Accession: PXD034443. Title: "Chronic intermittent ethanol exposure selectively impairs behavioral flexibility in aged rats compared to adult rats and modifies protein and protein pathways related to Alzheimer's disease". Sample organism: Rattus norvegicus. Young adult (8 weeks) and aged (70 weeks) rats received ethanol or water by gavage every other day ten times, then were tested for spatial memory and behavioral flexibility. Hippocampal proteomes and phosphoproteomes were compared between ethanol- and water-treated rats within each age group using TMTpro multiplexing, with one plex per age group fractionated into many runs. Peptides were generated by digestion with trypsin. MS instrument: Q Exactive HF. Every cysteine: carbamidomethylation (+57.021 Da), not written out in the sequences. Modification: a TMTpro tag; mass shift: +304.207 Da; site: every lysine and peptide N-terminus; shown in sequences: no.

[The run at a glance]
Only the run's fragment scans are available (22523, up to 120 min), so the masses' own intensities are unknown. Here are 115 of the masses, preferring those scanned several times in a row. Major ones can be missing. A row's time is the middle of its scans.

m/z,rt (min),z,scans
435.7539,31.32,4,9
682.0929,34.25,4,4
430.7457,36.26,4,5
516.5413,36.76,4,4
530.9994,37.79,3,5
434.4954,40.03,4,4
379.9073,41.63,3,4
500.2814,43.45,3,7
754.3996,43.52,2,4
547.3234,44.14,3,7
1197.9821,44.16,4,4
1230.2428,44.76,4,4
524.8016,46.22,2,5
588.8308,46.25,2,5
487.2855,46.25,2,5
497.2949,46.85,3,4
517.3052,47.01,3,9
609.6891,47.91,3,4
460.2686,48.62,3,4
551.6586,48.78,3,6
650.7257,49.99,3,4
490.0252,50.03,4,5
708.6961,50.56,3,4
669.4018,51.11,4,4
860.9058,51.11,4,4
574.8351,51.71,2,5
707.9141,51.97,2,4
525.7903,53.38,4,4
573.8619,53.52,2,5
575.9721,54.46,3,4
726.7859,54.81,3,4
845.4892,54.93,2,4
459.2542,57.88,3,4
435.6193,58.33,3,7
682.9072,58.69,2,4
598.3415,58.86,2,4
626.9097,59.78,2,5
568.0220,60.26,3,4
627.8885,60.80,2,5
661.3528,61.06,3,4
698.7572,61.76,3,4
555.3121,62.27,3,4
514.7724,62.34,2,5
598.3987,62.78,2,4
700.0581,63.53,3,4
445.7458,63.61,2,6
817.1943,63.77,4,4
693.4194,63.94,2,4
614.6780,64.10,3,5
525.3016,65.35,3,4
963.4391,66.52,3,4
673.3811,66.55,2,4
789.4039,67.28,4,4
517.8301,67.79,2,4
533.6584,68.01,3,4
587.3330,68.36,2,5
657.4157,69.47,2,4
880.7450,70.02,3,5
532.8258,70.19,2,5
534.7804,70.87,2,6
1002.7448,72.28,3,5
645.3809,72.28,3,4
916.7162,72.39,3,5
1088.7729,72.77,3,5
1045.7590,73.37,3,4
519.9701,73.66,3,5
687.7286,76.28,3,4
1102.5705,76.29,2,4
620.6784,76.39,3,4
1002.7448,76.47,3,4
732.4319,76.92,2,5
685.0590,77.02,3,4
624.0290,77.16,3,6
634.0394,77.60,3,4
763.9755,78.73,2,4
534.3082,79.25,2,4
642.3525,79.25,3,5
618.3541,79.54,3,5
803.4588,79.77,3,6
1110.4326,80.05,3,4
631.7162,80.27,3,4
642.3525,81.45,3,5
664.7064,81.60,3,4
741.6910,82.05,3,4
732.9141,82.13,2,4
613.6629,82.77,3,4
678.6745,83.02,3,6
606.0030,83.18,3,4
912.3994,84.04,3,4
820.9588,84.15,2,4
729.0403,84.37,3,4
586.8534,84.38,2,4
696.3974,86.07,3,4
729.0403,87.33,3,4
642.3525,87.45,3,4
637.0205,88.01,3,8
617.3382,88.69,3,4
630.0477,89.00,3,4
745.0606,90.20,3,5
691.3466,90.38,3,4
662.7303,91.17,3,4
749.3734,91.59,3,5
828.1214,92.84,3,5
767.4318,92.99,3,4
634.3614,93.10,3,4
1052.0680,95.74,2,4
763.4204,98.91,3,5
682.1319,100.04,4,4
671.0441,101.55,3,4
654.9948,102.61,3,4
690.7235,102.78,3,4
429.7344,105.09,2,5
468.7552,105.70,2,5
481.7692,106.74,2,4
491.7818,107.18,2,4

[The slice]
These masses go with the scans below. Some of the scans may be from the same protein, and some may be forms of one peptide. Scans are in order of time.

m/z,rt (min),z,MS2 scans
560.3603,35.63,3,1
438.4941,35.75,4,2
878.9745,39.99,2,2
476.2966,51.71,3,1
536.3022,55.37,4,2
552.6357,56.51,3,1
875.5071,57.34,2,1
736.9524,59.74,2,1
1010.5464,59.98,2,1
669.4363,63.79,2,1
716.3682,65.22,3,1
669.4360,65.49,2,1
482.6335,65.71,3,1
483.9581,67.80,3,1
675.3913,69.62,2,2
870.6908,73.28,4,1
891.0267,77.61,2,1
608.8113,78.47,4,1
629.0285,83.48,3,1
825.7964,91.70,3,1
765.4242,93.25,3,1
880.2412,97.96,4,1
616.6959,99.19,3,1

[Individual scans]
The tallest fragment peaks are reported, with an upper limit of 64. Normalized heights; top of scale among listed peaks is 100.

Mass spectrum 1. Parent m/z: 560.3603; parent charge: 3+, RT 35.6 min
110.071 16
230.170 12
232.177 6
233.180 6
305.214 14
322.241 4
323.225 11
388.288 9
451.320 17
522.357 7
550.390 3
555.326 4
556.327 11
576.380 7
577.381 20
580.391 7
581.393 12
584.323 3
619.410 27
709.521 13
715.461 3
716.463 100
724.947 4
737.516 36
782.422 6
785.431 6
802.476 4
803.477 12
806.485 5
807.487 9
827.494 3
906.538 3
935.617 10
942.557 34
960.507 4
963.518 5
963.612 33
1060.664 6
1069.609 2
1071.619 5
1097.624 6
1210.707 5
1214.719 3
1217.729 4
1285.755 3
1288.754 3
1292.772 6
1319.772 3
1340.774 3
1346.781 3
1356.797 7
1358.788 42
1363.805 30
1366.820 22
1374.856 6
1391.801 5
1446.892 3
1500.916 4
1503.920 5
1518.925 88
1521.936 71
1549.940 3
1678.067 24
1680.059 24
Match: KPEPPAK
ID confidence: confident, 99%
Also possible: n/a
Protein: MORC family CW-type zinc finger 2 (Morc2, A0A0G2JWF7)
Labelled peaks: y4 716.463; b1 737.516; y6 942.557; b3 963.612; y3 619.410; y1 451.320; cleaved tag 305.214; a1 709.521; a3 935.617; y2 522.357; b4 1060.664; y5-18 827.494

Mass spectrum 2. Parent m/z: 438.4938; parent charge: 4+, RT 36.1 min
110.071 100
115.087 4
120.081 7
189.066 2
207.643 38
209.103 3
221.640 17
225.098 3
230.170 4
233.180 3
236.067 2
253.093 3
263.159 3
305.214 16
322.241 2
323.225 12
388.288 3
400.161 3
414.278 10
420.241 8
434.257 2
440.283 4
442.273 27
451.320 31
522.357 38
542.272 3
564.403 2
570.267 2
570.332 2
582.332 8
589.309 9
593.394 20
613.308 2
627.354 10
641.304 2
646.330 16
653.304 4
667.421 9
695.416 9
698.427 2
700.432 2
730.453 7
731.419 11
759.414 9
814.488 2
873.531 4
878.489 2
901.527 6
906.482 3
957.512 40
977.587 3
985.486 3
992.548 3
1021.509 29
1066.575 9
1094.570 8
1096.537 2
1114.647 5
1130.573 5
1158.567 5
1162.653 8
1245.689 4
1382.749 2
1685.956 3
Match: HM[Oxidation]GLFDHAAK
ID confidence: confident, 99%
Also possible: n/a
Protein: Isocitrate dehydrogenase [NAD] subunit alpha, mitochondrial (Idh3a, Q99NA5)
Labelled peaks: imm. H 110.071; b6-64 957.512; y2 522.357; y1 451.320; b6 1021.509; b1 442.273; y3 593.394; b1^2+ 221.640; cleaved tag 305.214; b3 646.330; a4 731.419; a1 414.278; b2 589.309; b4-64 695.416; b4 759.414; b3-64 582.332; y8 1162.653; b7-64 1094.570; y4 730.453; imm. F 120.081; a7 1130.573; b7 1158.567; y9-64 1245.689; y6 992.548; int DH-28 225.098; int FDH 400.161; int HA 209.103; b5 906.482; int DH 253.093; a5 878.489

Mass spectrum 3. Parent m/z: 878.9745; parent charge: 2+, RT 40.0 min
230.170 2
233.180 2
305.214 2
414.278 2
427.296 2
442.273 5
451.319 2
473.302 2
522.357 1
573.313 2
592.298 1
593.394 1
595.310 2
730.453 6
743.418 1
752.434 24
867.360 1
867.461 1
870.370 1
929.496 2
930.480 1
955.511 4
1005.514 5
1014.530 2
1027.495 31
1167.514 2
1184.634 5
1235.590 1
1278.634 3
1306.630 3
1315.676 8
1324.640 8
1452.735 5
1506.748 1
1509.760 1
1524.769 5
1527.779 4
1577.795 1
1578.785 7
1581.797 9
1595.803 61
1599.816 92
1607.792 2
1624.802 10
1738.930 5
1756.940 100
Against scan 2, the neutral mass is about 5.99 Da heavier. The peaks in common include scan 2's b1, y1, y2, y3 and y4. Moved by the same mass: that scan's b6 to 1027.495.
Match: HMGLFDHAAK + a sodium ion in place of a proton (+21.982 Da) (site open)
ID confidence: probable, 90%
Also possible: n/a
Protein: Isocitrate dehydrogenase [NAD] subunit alpha, mitochondrial (Idh3a, Q99NA5)
Labelled peaks: p 1756.940; b6 1027.495; y9 1315.676; y4 730.453; y8 1184.634; b1 442.273; b9 1306.630; a9 1278.634; cleaved tag 305.214; y1 451.319; a1 414.278; b2 573.313; y6 1014.530; y2 522.357; b8 1235.590; y5 867.461; b4 743.418; y3 593.394

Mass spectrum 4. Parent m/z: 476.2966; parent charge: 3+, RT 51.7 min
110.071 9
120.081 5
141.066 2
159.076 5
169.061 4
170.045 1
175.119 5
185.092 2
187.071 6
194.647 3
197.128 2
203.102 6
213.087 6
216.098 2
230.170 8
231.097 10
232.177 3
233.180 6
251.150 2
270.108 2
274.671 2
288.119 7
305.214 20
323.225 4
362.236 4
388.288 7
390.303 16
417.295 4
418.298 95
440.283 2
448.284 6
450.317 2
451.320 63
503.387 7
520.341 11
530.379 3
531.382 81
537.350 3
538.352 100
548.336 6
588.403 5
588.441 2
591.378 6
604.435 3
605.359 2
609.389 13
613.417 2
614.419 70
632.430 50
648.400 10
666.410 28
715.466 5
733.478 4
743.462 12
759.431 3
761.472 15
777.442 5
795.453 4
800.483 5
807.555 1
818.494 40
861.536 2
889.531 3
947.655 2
Match: LITEGASK
ID confidence: confident, 99%
Also possible: n/a
Protein: Isocitrate dehydrogenase [NAD] subunit alpha, mitochondrial (Idh3a, Q99NA5)
Labelled peaks: y2 538.352; b1 418.298; b2 531.382; b3-18 614.419; y1 451.320; b3 632.430; b5 818.494; y4 666.410; cleaved tag 305.214; a1 390.303; b4 761.472; y3 609.389; b4-18 743.462; y2-18 520.341; y4-18 648.400; int TE 231.097; int TEG 288.119; a2 503.387; int TE-18 213.087; int TE-28 203.102; y3-18 591.378; int EG 187.071; y5-18 777.442; int AS 159.076; b5-18 800.483; y5 795.453; int EG-18 169.061; a4 733.478; a3 604.435; b6 889.531; int AS-18 141.066; int GAS 216.098; a6 861.536; int TEG-18 270.108

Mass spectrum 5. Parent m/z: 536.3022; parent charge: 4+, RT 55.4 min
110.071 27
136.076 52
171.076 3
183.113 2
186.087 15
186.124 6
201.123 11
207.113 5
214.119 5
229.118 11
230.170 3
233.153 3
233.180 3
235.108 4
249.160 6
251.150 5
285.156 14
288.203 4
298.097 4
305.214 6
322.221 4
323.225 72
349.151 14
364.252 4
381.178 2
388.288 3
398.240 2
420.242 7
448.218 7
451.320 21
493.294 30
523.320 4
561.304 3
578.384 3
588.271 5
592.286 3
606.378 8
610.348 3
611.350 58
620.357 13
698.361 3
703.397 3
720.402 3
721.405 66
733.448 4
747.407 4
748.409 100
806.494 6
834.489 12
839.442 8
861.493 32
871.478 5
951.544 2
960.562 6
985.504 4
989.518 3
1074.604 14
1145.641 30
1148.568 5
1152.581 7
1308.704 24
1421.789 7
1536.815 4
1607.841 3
Match: TSLDLYANVIHCK
ID confidence: confident, 99%
Also possible: n/a
Protein: Isocitrate dehydrogenase [NAD] subunit gamma 1, mitochondrial (Idh3g, P41565)
Labelled peaks: y3 748.409; b4 721.405; y2 611.350; imm. Y 136.076; y4 861.493; b2 493.294; y7 1145.641; imm. H 110.071; y8 1308.704; y1 451.320; int AN 186.087; y6 1074.604; int YAN 349.151; int ANV 285.156; b5 834.489; int SL 201.123; int LD 229.118; b3 606.378; y9 1421.789; int YANV 448.218; y5 960.562; a5 806.494; cleaved tag 305.214; int NV-28 186.124; int NV 214.119; int YA-28 207.113; int IH 251.150; int YA 235.108; y10 1536.815; int HC 298.097; b4-18 703.397; a3 578.384; int SL-18 183.113; int ANVI 398.240

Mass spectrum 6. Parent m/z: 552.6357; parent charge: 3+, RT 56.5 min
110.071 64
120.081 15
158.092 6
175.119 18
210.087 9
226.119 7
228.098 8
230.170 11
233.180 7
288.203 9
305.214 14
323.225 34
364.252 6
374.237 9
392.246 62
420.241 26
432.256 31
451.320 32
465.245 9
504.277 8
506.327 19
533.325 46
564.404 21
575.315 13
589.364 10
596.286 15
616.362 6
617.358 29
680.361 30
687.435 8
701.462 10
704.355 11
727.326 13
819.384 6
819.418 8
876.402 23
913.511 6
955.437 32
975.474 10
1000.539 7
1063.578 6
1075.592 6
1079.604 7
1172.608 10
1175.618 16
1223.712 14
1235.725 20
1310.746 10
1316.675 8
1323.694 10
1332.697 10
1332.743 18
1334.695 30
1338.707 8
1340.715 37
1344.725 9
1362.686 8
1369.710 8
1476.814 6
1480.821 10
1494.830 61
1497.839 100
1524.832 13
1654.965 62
Match: CMMLDHLK
ID confidence: probable, 85%
Also possible: n/a
Protein: Isocitrate dehydrogenase [NAD] subunit gamma 1, mitochondrial (Idh3g, P41565)
Labelled peaks: imm. H 110.071; y1 451.320; b5 955.437; y2 564.404; b2 596.286; cleaved tag 305.214; b3 727.326; y3 701.462; b1 465.245

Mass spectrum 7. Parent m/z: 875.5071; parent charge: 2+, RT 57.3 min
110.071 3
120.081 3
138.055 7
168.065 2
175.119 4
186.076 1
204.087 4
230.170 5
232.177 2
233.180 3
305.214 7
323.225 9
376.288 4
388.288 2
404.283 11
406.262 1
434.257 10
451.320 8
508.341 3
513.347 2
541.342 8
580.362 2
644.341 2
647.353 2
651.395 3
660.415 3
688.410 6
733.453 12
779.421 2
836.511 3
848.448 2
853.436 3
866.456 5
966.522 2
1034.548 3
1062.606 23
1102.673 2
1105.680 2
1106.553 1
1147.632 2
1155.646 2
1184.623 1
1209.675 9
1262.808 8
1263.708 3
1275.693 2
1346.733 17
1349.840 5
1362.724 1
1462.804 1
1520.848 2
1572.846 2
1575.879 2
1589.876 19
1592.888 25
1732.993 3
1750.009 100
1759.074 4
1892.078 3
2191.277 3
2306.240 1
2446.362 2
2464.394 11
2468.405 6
Match: VHFPEALGHVALR
ID confidence: confident, 99%
Also possible: n/a
Protein: Membrane-associated phosphatidylinositol transfer protein 1 (Pitpnm1, Q5U2N3)
Labelled peaks: p 1750.009; y10 1062.606; y12 1346.733; b1 404.283; y11 1209.675; b2 541.342; cleaved tag 305.214; b3 688.410; a1 376.288; y1 175.119; y8 836.511; imm. H 110.071; a3 660.415; imm. F 120.081; a2 513.347; b8 1155.646; b11 1462.804

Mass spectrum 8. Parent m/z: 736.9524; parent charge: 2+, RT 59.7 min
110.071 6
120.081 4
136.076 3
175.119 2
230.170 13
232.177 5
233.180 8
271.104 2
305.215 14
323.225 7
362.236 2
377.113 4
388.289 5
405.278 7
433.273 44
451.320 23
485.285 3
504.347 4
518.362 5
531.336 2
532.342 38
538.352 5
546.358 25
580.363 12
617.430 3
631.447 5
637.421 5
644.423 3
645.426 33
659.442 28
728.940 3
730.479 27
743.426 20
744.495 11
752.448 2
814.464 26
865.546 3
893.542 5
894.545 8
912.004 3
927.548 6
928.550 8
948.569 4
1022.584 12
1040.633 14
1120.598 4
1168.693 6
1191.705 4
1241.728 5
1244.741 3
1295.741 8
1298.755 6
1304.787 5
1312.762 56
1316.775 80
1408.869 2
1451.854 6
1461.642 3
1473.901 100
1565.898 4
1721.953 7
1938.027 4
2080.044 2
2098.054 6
Match: QLLAYEK
ID confidence: confident, 99%
Also possible: n/a
Protein: DCC-interacting protein 13-beta (Appl2, B4F779)
Labelled peaks: b1 433.273; b3 659.442; b4 730.479; y4 814.464; b2 546.358; y1 451.320; y3 743.426; cleaved tag 305.215; y6 1040.633; y2 580.363; b6 1022.584; a1 405.278; y5 927.548; a2 518.362; a3 631.447; b5 893.542; a5 865.546; imm. Y 136.076

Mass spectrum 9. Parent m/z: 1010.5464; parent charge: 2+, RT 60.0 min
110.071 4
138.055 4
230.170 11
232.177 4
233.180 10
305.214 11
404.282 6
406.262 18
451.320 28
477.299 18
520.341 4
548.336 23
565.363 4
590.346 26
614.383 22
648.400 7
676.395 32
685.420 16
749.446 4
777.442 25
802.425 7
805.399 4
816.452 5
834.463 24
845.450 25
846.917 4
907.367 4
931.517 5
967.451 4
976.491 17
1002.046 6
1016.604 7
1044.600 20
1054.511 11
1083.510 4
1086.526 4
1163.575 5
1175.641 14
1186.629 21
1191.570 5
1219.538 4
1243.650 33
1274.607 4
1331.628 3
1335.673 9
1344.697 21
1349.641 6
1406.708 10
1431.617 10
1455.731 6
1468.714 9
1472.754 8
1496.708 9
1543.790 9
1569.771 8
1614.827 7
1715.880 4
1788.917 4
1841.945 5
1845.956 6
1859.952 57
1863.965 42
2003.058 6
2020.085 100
Match: TAAQTGPLMCAYK
ID confidence: confident, 99%
Also possible: n/a
Protein: Membrane-associated phosphatidylinositol transfer protein 1 (Pitpnm1, Q5U2N3)
Labelled peaks: p 2020.085; y8 1243.650; b4 676.395; y1 451.320; y4 845.450; b5 777.442; b6 834.463; b3 548.336; y2 614.383; y7 1186.629; y9 1344.697; b8 1044.600; b2 477.299; b1 406.262; y5 976.491; y3 685.420; b9 1175.641; cleaved tag 305.214; b11 1406.708; b10 1335.673; y11 1543.790; y10 1472.754; b12 1569.771; y12 1614.827; a8 1016.604; a4 648.400; y10-17 1455.731; b6-18 816.452; b7 931.517; a3 520.341; a5 749.446

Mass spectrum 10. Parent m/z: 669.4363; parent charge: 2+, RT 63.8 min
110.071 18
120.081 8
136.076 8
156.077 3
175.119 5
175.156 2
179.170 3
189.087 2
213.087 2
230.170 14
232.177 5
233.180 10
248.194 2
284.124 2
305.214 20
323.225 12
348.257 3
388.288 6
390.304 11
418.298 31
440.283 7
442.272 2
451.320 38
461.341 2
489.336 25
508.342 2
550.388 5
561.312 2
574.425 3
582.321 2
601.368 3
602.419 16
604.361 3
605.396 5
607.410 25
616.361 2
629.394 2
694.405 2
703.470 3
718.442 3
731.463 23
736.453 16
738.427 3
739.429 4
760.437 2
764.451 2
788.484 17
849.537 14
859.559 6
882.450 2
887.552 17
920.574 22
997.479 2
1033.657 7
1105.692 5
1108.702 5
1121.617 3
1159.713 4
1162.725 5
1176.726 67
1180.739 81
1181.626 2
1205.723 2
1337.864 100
Match: LALEGVK
ID confidence: confident, 99%
Also possible: n/a
Protein: Steryl-sulfatase (Sts, P15589)
Labelled peaks: p 1337.864; y1 451.320; b1 418.298; y3 607.410; b2 489.336; b4 731.463; y6 920.574; cleaved tag 305.214; b5 788.484; b6 887.552; y4 736.453; b3 602.419; y5 849.537; a1 390.304; a6 859.559; y2 550.388; a4 703.470; a3 574.425; y4-18 718.442; a2 461.341

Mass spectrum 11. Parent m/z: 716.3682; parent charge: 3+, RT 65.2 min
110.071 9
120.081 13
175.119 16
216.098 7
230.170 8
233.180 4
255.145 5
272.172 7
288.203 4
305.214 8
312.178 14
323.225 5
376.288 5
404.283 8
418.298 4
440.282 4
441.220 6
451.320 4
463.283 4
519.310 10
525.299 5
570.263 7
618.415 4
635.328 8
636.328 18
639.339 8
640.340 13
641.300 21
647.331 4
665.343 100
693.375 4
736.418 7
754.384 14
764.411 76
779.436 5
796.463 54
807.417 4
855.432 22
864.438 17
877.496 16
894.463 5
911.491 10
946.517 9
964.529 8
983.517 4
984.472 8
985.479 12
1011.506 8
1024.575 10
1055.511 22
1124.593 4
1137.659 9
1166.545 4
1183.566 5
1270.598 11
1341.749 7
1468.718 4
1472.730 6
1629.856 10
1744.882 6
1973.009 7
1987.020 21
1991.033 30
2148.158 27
Match: GTSDVLSQAETLAEEHR
ID confidence: confident, 99%
Also possible: n/a
Protein: Dystonin (Dst, A0A8I5ZQD4)
Labelled peaks: b4 665.343; b5 764.411; y7 855.432; y9 1055.511; y5 641.300; b6 877.496; y1 175.119; y6 754.384; y2 312.178; y11 1270.598; imm. H 110.071; b7-18 946.517; y8 984.472; cleaved tag 305.214; b7 964.529; y4 570.263; a5 736.418; int SQ 216.098; y3 441.220; y10 1183.566; y10-17 1166.545; b2 463.283; b4-18 647.331

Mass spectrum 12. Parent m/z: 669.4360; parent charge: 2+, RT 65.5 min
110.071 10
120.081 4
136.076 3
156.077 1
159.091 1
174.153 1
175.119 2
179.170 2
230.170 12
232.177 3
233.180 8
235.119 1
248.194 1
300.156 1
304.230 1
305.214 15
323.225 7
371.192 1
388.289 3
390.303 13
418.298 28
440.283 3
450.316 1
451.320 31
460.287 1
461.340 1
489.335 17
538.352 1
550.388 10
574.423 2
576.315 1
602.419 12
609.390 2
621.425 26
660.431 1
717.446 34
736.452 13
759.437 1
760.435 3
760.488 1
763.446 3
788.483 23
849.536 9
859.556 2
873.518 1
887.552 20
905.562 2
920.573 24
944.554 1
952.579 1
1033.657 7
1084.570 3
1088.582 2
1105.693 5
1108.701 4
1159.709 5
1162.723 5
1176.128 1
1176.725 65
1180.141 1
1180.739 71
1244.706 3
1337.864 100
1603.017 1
Same precursor as scan 10, but 2 min later. The peaks in common include scan 10's b3, b5, b6, y1, y2, y4, y5 and y6.
Match: LALEGVK
ID confidence: probable, 90%
Also possible: n/a
Protein: Steryl-sulfatase (Sts, P15589)
Labelled peaks: p 1337.864; y1 451.320; b1 418.298; y6 920.573; b5 788.483; b6 887.552; b2 489.335; cleaved tag 305.214; y4 736.452; a1 390.303; b3 602.419; y2 550.388; y5 849.536; a6 859.556; a3 574.423; int ALEG 371.192; p-18^2+ 660.431; a5 760.488; int LEG 300.156; a2 461.340

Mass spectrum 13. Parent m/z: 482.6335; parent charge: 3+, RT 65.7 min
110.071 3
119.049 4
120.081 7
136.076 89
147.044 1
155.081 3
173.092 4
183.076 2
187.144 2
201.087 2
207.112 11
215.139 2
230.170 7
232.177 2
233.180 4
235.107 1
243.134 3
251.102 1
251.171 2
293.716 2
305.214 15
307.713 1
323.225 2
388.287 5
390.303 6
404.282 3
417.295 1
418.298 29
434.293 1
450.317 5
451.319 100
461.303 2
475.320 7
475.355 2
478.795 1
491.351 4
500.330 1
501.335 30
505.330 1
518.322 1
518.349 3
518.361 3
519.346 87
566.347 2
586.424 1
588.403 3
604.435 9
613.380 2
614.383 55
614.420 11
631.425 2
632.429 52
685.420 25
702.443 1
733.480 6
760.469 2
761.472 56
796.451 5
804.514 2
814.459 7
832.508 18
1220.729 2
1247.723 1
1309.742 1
Match: LTIEAYK
ID confidence: confident, 99%
Also possible: n/a
Protein: Dystonin (Dst, A0A8I5ZQD4)
Labelled peaks: y1 451.319; imm. Y 136.076; b2 519.346; b4 761.472; y2 614.383; b3 632.429; b2-18 501.335; b1 418.298; y3 685.420; b5 832.508; cleaved tag 305.214; b3-18 614.420; int AY-28 207.112; a3 604.435; y4 814.459; a1 390.303; a4 733.480; y4-18 796.451; a2 491.351; int EA-28 173.092; int IE 243.134; a5 804.514; int TI 215.139; int EA 201.087; int TI-28 187.144; int EA-18 183.076; y1-17 434.293; int AY 235.107

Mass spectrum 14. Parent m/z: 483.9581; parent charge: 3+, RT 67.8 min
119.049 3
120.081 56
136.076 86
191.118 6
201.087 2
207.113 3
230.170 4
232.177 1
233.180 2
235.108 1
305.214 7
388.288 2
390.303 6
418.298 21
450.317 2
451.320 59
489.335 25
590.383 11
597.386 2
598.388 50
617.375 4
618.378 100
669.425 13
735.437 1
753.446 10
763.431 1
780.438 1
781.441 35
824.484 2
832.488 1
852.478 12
Match: IAEYAFK
ID confidence: confident, 99%
Also possible: n/a
Protein: Isocitrate dehydrogenase [NAD] subunit gamma 1, mitochondrial (Idh3g, P41565)
Labelled peaks: b3 618.378; imm. Y 136.076; y1 451.320; imm. F 120.081; y2 598.388; b4 781.441; b2 489.335; b1 418.298; y3 669.425; b5 852.478; a3 590.383; a4 753.446; cleaved tag 305.214; a1 390.303; int YA-28 207.113; a5 824.484; int AE 201.087; int YA 235.108; y4 832.488; b4-18 763.431

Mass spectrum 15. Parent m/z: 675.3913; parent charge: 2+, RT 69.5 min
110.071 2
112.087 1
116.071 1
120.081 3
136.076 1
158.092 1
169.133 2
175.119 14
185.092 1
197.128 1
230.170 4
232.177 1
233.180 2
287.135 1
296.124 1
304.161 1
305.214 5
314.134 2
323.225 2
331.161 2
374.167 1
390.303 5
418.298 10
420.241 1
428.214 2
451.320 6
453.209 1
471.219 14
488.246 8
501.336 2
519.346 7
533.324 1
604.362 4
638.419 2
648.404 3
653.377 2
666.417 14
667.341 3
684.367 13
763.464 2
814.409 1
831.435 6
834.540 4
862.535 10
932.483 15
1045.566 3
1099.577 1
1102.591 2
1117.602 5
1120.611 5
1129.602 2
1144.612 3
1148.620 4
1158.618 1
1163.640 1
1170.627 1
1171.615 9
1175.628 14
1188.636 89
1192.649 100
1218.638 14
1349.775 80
Match: LTFPVPSER
ID confidence: confident, 99%
Also possible: n/a
Protein: Membrane-associated phosphatidylinositol transfer protein 1 (Pitpnm1, Q5U2N3)
Labelled peaks: p 1349.775; y8 932.483; y4-17 471.219; y1 175.119; b3 666.417; y6 684.367; b5 862.535; b1 418.298; y4 488.246; b2 519.346; y7 831.435; a1 390.303; cleaved tag 305.214; a5 834.540; b3-18 648.404; y6-17 667.341; imm. F 120.081; a3 638.419; b4 763.464; b2-18 501.336; int PSE 314.134; int PSE-18 296.124; y1-17 158.092; y2 304.161; y2-17 287.135; y3-17 374.167; imm. R-17 112.087; y7-17 814.409

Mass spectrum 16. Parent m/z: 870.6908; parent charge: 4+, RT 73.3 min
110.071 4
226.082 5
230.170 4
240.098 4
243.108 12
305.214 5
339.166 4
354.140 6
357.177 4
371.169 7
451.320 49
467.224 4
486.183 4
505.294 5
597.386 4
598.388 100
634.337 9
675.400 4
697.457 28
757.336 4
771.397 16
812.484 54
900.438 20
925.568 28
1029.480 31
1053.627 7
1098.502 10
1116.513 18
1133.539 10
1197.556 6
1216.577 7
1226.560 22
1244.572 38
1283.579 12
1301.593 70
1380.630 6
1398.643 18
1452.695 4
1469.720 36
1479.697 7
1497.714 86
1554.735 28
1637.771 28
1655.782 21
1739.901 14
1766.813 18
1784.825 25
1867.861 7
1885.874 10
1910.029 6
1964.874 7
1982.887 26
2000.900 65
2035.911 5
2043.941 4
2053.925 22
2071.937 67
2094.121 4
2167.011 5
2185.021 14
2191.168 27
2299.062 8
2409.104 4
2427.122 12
Match: AEEHEESQGPVGTETDAINQQLDVFK
ID confidence: confident, 99%
Also possible: n/a
Protein: Dystonin (Dst, A0A8I5ZQD4)
Labelled peaks: y2 598.388; b11 1497.714; b9 1301.593; b17 2071.937; b16 2000.900; y4 812.484; y1 451.320; b8 1244.572; a11 1469.720; b6 1029.480; y5 925.568; y3 697.457; b13-18 1637.771; b12 1554.735; b16-18 1982.887; b14 1784.825; b8-18 1226.560; b17-18 2053.925; b13 1655.782; b5 900.438; b10 1398.643; b7 1116.513; b14-18 1766.813; b4 771.397; b18 2185.021; b9-18 1283.579; b20 2427.122; int NQ 243.108; b15 1885.874; b7-18 1098.502; b3 634.337; b19 2299.062; a8 1216.577; b15-18 1867.861; y6 1053.627; b11-18 1479.697; int NQQ 371.169; b10-18 1380.630; b2 505.294; b18-18 2167.011; cleaved tag 305.214; b20-18 2409.104; int QLD 357.177; imm. H 110.071; a17 2043.941

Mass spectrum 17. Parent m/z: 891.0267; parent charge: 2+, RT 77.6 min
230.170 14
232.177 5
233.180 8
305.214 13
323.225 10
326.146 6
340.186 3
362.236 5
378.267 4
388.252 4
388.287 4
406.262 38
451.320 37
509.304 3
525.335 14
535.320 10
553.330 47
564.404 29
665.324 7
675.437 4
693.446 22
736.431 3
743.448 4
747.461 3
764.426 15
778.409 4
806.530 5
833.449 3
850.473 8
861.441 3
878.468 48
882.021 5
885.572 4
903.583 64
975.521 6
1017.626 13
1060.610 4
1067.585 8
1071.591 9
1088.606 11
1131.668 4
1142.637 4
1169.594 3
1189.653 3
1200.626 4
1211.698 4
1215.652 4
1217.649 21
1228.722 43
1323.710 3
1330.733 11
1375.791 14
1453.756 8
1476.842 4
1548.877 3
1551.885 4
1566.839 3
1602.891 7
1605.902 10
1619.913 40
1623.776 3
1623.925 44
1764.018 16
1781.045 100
Match: TFPNNPLELK
ID confidence: confident, 99%
Also possible: n/a
Protein: Dystonin (Dst, A0A8I5ZQD4)
Labelled peaks: p 1781.045; y5 903.583; b5 878.468; b2 553.330; y8 1228.722; b1 406.262; y1 451.320; y2 564.404; y3 693.446; b8 1217.649; b4 764.426; a2 525.335; y9 1375.791; cleaved tag 305.214; y6 1017.626; b7 1088.606; b9 1330.733; b2-18 535.320; a5 850.473; int PNNPLE 665.324; int PNN 326.146; b6 975.521; p-18^2+ 882.021; y4 806.530; y8-17 1211.698; b8-17 1200.626; y7 1131.668; y3-18 675.437; a7 1060.610; a1 378.267; y5-18 885.572; int PLE 340.186; a8 1189.653; b5-17 861.441; a4 736.431

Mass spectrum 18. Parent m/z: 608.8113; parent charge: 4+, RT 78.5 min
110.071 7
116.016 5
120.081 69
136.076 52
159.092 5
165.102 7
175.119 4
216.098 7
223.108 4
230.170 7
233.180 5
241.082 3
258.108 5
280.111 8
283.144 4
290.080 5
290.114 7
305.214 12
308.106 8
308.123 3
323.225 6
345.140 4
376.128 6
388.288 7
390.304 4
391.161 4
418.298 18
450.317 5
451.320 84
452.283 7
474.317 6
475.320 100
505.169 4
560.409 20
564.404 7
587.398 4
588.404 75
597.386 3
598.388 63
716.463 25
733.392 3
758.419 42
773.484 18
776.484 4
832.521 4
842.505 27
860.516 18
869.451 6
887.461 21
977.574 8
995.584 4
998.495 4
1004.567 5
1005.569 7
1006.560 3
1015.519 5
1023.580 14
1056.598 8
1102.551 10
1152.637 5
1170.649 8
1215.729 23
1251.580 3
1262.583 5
Match: LGIQGSYFCSQECFK
ID confidence: confident, 99%
Also possible: n/a
Protein: Methionine aminopeptidase (Metap1, D3ZE72)
Labelled peaks: b2 475.320; y1 451.320; b3 588.404; imm. F 120.081; y2 598.388; imm. Y 136.076; y3 758.419; b6-18 842.505; b4 716.463; y4 887.461; a3 560.409; b1 418.298; b5 773.484; b6 860.516; b7 1023.580; cleaved tag 305.214; y6 1102.551; b8 1170.649; int FC-28 280.111; int FC 308.106; int GSY-18 290.114; b7-18 1005.569; int SQ 216.098; y4-18 869.451; int CSQ 376.128; y7 1262.583; int EC 290.080; y5 1015.519; b8-18 1152.637; int QE 258.108; y5-17 998.495; a1 390.304; int SQE 345.140; int CSQE 505.169; a6 832.521; a7 995.584; int GSY 308.123; b7-17 1006.560

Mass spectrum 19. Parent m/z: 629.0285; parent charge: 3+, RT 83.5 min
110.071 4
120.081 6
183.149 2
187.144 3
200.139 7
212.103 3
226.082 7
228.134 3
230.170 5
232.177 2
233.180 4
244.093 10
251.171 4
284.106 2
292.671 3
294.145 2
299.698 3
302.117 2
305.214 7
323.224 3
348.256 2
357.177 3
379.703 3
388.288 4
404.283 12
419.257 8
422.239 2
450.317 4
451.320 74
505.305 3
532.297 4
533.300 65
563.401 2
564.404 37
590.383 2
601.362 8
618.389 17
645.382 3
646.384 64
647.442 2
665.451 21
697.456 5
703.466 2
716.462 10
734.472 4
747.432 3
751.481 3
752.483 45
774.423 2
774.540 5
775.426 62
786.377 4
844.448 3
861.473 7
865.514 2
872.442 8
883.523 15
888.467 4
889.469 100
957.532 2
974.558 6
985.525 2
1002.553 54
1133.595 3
Match: NNIENLMSTLK
ID confidence: confident, 99%
Also possible: n/a
Protein: Dystonin (Dst, A0A8I5ZQD4)
Labelled peaks: b5 889.469; y1 451.320; b2 533.300; b3 646.384; b4 775.426; b6 1002.553; y4 752.483; y2 564.404; y3 665.451; a3 618.389; y5 883.523; int EN 244.093; b5-17 872.442; b1 419.257; int EN-18 226.082; cleaved tag 305.214; int NI-28 200.139; a5 861.473; a6 974.558; y4-18 734.472; int NI 228.134; b7 1133.595; a4 747.432; int NIE 357.177; a2 505.305; y5-18 865.514; b6-17 985.525; y3-18 647.442

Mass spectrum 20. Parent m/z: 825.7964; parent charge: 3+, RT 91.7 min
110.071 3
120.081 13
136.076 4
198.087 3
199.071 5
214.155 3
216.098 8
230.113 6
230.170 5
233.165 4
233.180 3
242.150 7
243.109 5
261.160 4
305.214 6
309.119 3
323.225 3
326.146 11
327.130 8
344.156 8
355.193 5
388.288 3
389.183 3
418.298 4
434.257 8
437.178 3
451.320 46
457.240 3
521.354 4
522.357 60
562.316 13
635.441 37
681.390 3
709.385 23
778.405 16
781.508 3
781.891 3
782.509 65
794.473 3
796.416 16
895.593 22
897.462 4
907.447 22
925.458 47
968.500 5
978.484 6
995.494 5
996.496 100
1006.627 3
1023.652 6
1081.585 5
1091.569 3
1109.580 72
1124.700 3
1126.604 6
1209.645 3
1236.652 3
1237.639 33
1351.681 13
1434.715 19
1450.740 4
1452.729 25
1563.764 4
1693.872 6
Match: EQFSEALQNTQIFLAK
ID confidence: confident, 99%
Also possible: n/a
Protein: Dystonin (Dst, A0A8I5ZQD4)
Labelled peaks: b6 996.496; b7 1109.580; y4 782.509; y2 522.357; b5 925.458; y1 451.320; y3 635.441; b8 1237.639; b10 1452.729; b3 709.385; b5-18 907.447; y5 895.593; b10-18 1434.715; b4-18 778.405; b4 796.416; b2 562.316; b9 1351.681; imm. F 120.081; int QNT-18 326.146; b1 434.257; int NT 216.098; int QNT 344.156; int LQ 242.150; int TQ 230.113; cleaved tag 305.214; y6 1023.652; b12 1693.872; b6-18 978.484; a7 1081.585; int QN 243.109; a6 968.500; a5 897.462; b11-17 1563.764; int IF-28 233.165; int IF 261.160; int NT-18 198.087; int LQNT 457.240; a8 1209.645; y7 1124.700; y6-17 1006.627; b7-18 1091.569; a3 681.390; int LQ-28 214.155

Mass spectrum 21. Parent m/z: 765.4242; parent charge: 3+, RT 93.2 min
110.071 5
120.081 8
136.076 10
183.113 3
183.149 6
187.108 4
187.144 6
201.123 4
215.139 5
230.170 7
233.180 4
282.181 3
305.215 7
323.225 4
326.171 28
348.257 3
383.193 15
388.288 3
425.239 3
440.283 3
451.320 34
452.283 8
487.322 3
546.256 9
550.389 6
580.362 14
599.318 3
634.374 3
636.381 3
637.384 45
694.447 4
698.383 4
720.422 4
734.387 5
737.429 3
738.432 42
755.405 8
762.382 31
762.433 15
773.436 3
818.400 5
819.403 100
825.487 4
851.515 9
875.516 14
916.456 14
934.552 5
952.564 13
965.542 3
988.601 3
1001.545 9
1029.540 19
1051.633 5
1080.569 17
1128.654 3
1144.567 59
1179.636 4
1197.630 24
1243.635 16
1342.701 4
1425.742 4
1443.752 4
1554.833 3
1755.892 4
Match: FM[Oxidation]YGPLDVVTLTGEK
ID confidence: confident, 99%
Also possible: n/a
Protein: Membrane-associated phosphatidylinositol transfer protein 1 (Pitpnm1, Q5U2N3)
Labelled peaks: b4 819.403; b7 1144.567; y3 637.384; y4 738.432; y1 451.320; b3 762.382; int PLD 326.171; b6 1029.540; b7-64 1080.569; b8 1243.635; int GPLD 383.193; b5 916.456; y2 580.362; y6 952.564; imm. Y 136.076; y5 851.515; a6 1001.545; b4-64 755.405; b1 452.283; imm. F 120.081; cleaved tag 305.215; int TL-28 187.144; y6-18 934.552; y7 1051.633; a3 734.387; int TL 215.139; b10 1443.752; b10-18 1425.742; b9 1342.701; b8-64 1179.636; b3-64 698.383; int VT 201.123; y4-18 720.422; b2 599.318; int PLDV 425.239; int VT-18 183.113; b6-64 965.542

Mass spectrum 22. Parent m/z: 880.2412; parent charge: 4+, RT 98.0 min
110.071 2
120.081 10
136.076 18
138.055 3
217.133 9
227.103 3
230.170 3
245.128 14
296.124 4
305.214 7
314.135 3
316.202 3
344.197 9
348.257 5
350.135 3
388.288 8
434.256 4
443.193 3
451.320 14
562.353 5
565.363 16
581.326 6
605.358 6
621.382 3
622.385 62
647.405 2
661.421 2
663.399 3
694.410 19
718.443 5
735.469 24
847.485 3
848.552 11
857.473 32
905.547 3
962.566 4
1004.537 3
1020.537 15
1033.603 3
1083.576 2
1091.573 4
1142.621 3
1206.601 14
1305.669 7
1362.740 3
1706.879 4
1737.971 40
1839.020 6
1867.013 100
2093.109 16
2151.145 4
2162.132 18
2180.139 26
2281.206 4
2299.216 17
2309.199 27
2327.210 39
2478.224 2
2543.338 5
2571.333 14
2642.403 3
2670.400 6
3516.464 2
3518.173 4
Match: EFIYYADVKEPESFPFVILGNK
ID confidence: confident, 99%
Also possible: n/a
Protein: Ras-related protein Rab-9A (Rab9a, Q99P75)
Labelled peaks: b10 1867.013; y3 622.385; b9 1737.971; b14 2327.210; b4 857.473; b14-18 2309.199; b13 2180.139; y4 735.469; b3 694.410; imm. Y 136.076; b13-18 2162.132; a14 2299.216; b12 2093.109; y2 565.363; b5 1020.537; int FP 245.128; b7 1206.601; y1 451.320; b16 2571.333; y5 848.552; imm. F 120.081; int PFV 344.197; int FP-28 217.133; b8 1305.669; cleaved tag 305.214; a10 1839.020; b17 2670.400; b2 581.326; y3-17 605.358; int KE 562.353; y4-17 718.443; a16 2543.338; int PES-18 296.124; b1 434.256; b6 1091.573; int EP 227.103; int PES 314.135; a17 2642.403; int YAD 350.135; int DVK 647.405; int VKE 661.421

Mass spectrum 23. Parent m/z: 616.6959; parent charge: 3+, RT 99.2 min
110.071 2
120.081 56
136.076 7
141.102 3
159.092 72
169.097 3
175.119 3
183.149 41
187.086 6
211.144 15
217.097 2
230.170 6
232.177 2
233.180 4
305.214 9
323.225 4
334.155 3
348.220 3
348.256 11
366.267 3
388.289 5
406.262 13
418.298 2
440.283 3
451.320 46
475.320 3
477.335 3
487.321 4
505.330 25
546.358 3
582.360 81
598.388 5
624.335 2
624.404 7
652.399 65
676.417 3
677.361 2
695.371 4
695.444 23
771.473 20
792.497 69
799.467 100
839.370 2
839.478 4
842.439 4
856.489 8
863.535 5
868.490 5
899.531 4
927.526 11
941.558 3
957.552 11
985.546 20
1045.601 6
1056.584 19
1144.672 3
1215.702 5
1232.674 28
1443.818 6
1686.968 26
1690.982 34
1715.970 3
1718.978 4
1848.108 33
Match: TVFFWAPIMK
ID confidence: confident, 99%
Also possible: n/a
Protein: Mitochondrial pyruvate carrier 2 (Mpc2, P38718)
Labelled peaks: b4 799.467; y2 582.360; imm. W 159.092; y4 792.497; b3 652.399; imm. F 120.081; y1 451.320; int PI-28 183.149; b2 505.330; y3 695.444; a4 771.473; b5 985.546; b6 1056.584; int PI 211.144; b1 406.262; a5 957.552; cleaved tag 305.214; a3 624.404; y5 863.535; b2-18 487.321; int AP 169.097; a2 477.335; int AP-28 141.102; int FW 334.155

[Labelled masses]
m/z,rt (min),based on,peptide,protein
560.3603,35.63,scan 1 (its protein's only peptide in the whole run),KPEPPAK,Morc2 (rests on one peptide)
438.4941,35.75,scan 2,HM[Oxidation]GLFDHAAK,Idh3a
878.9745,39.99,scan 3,HMGLFDHAAK with a sodium ion in place of a proton (+21.982 Da) (unlocalised),Idh3a
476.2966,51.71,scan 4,LITEGASK,Idh3a
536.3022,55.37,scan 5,TSLDLYANVIHCK,Idh3g
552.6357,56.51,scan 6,CMMLDHLK,Idh3g
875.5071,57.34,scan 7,VHFPEALGHVALR,Pitpnm1
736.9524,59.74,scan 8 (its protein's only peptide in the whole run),QLLAYEK,Appl2 (rests on one peptide)
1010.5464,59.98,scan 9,TAAQTGPLMCAYK,Pitpnm1
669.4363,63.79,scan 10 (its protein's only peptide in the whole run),LALEGVK,Sts (rests on one peptide)
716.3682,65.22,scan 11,GTSDVLSQAETLAEEHR,Dst
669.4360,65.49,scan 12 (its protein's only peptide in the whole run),LALEGVK,Sts (rests on one peptide)
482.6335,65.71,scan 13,LTIEAYK,Dst
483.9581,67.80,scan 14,IAEYAFK,Idh3g
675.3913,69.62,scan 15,LTFPVPSER,Pitpnm1
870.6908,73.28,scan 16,AEEHEESQGPVGTETDAINQQLDVFK,Dst
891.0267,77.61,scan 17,TFPNNPLELK,Dst
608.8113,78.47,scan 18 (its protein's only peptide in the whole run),LGIQGSYFCSQECFK,Metap1 (rests on one peptide)
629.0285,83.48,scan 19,NNIENLMSTLK,Dst
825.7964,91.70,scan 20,EQFSEALQNTQIFLAK,Dst
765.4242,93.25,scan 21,FM[Oxidation]YGPLDVVTLTGEK,Pitpnm1
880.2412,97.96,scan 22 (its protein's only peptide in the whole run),EFIYYADVKEPESFPFVILGNK,Rab9a (rests on one peptide)
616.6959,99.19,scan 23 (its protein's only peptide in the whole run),TVFFWAPIMK,Mpc2 (rests on one peptide)

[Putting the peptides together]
- Scans 2, 3 and 4: 2 peptides of Isocitrate dehydrogenase [NAD] subunit alpha, mitochondrial (Idh3a, Q99NA5). These scans cover residues 170-177 and 317-326 of its 366 residues.
- Scans 5, 6 and 14: 3 peptides of Isocitrate dehydrogenase [NAD] subunit gamma 1, mitochondrial (Idh3g, P41565). These scans cover residues 137-149, 200-206 and 333-340 of its 393 residues.
- Scans 7, 9, 15 and 21: 4 peptides of Membrane-associated phosphatidylinositol transfer protein 1 (Pitpnm1, Q5U2N3). These scans cover residues 179-191, 466-478, 937-951 and 979-987 of its 1242 residues.
- Scans 11, 13, 16, 17, 19 and 20: 6 peptides of Dystonin (Dst, A0A8I5ZQD4). These scans cover residues 476-485, 952-958, 1383-1393, 1663-1678, 5230-5246 and 5393-5418 of its 7701 residues.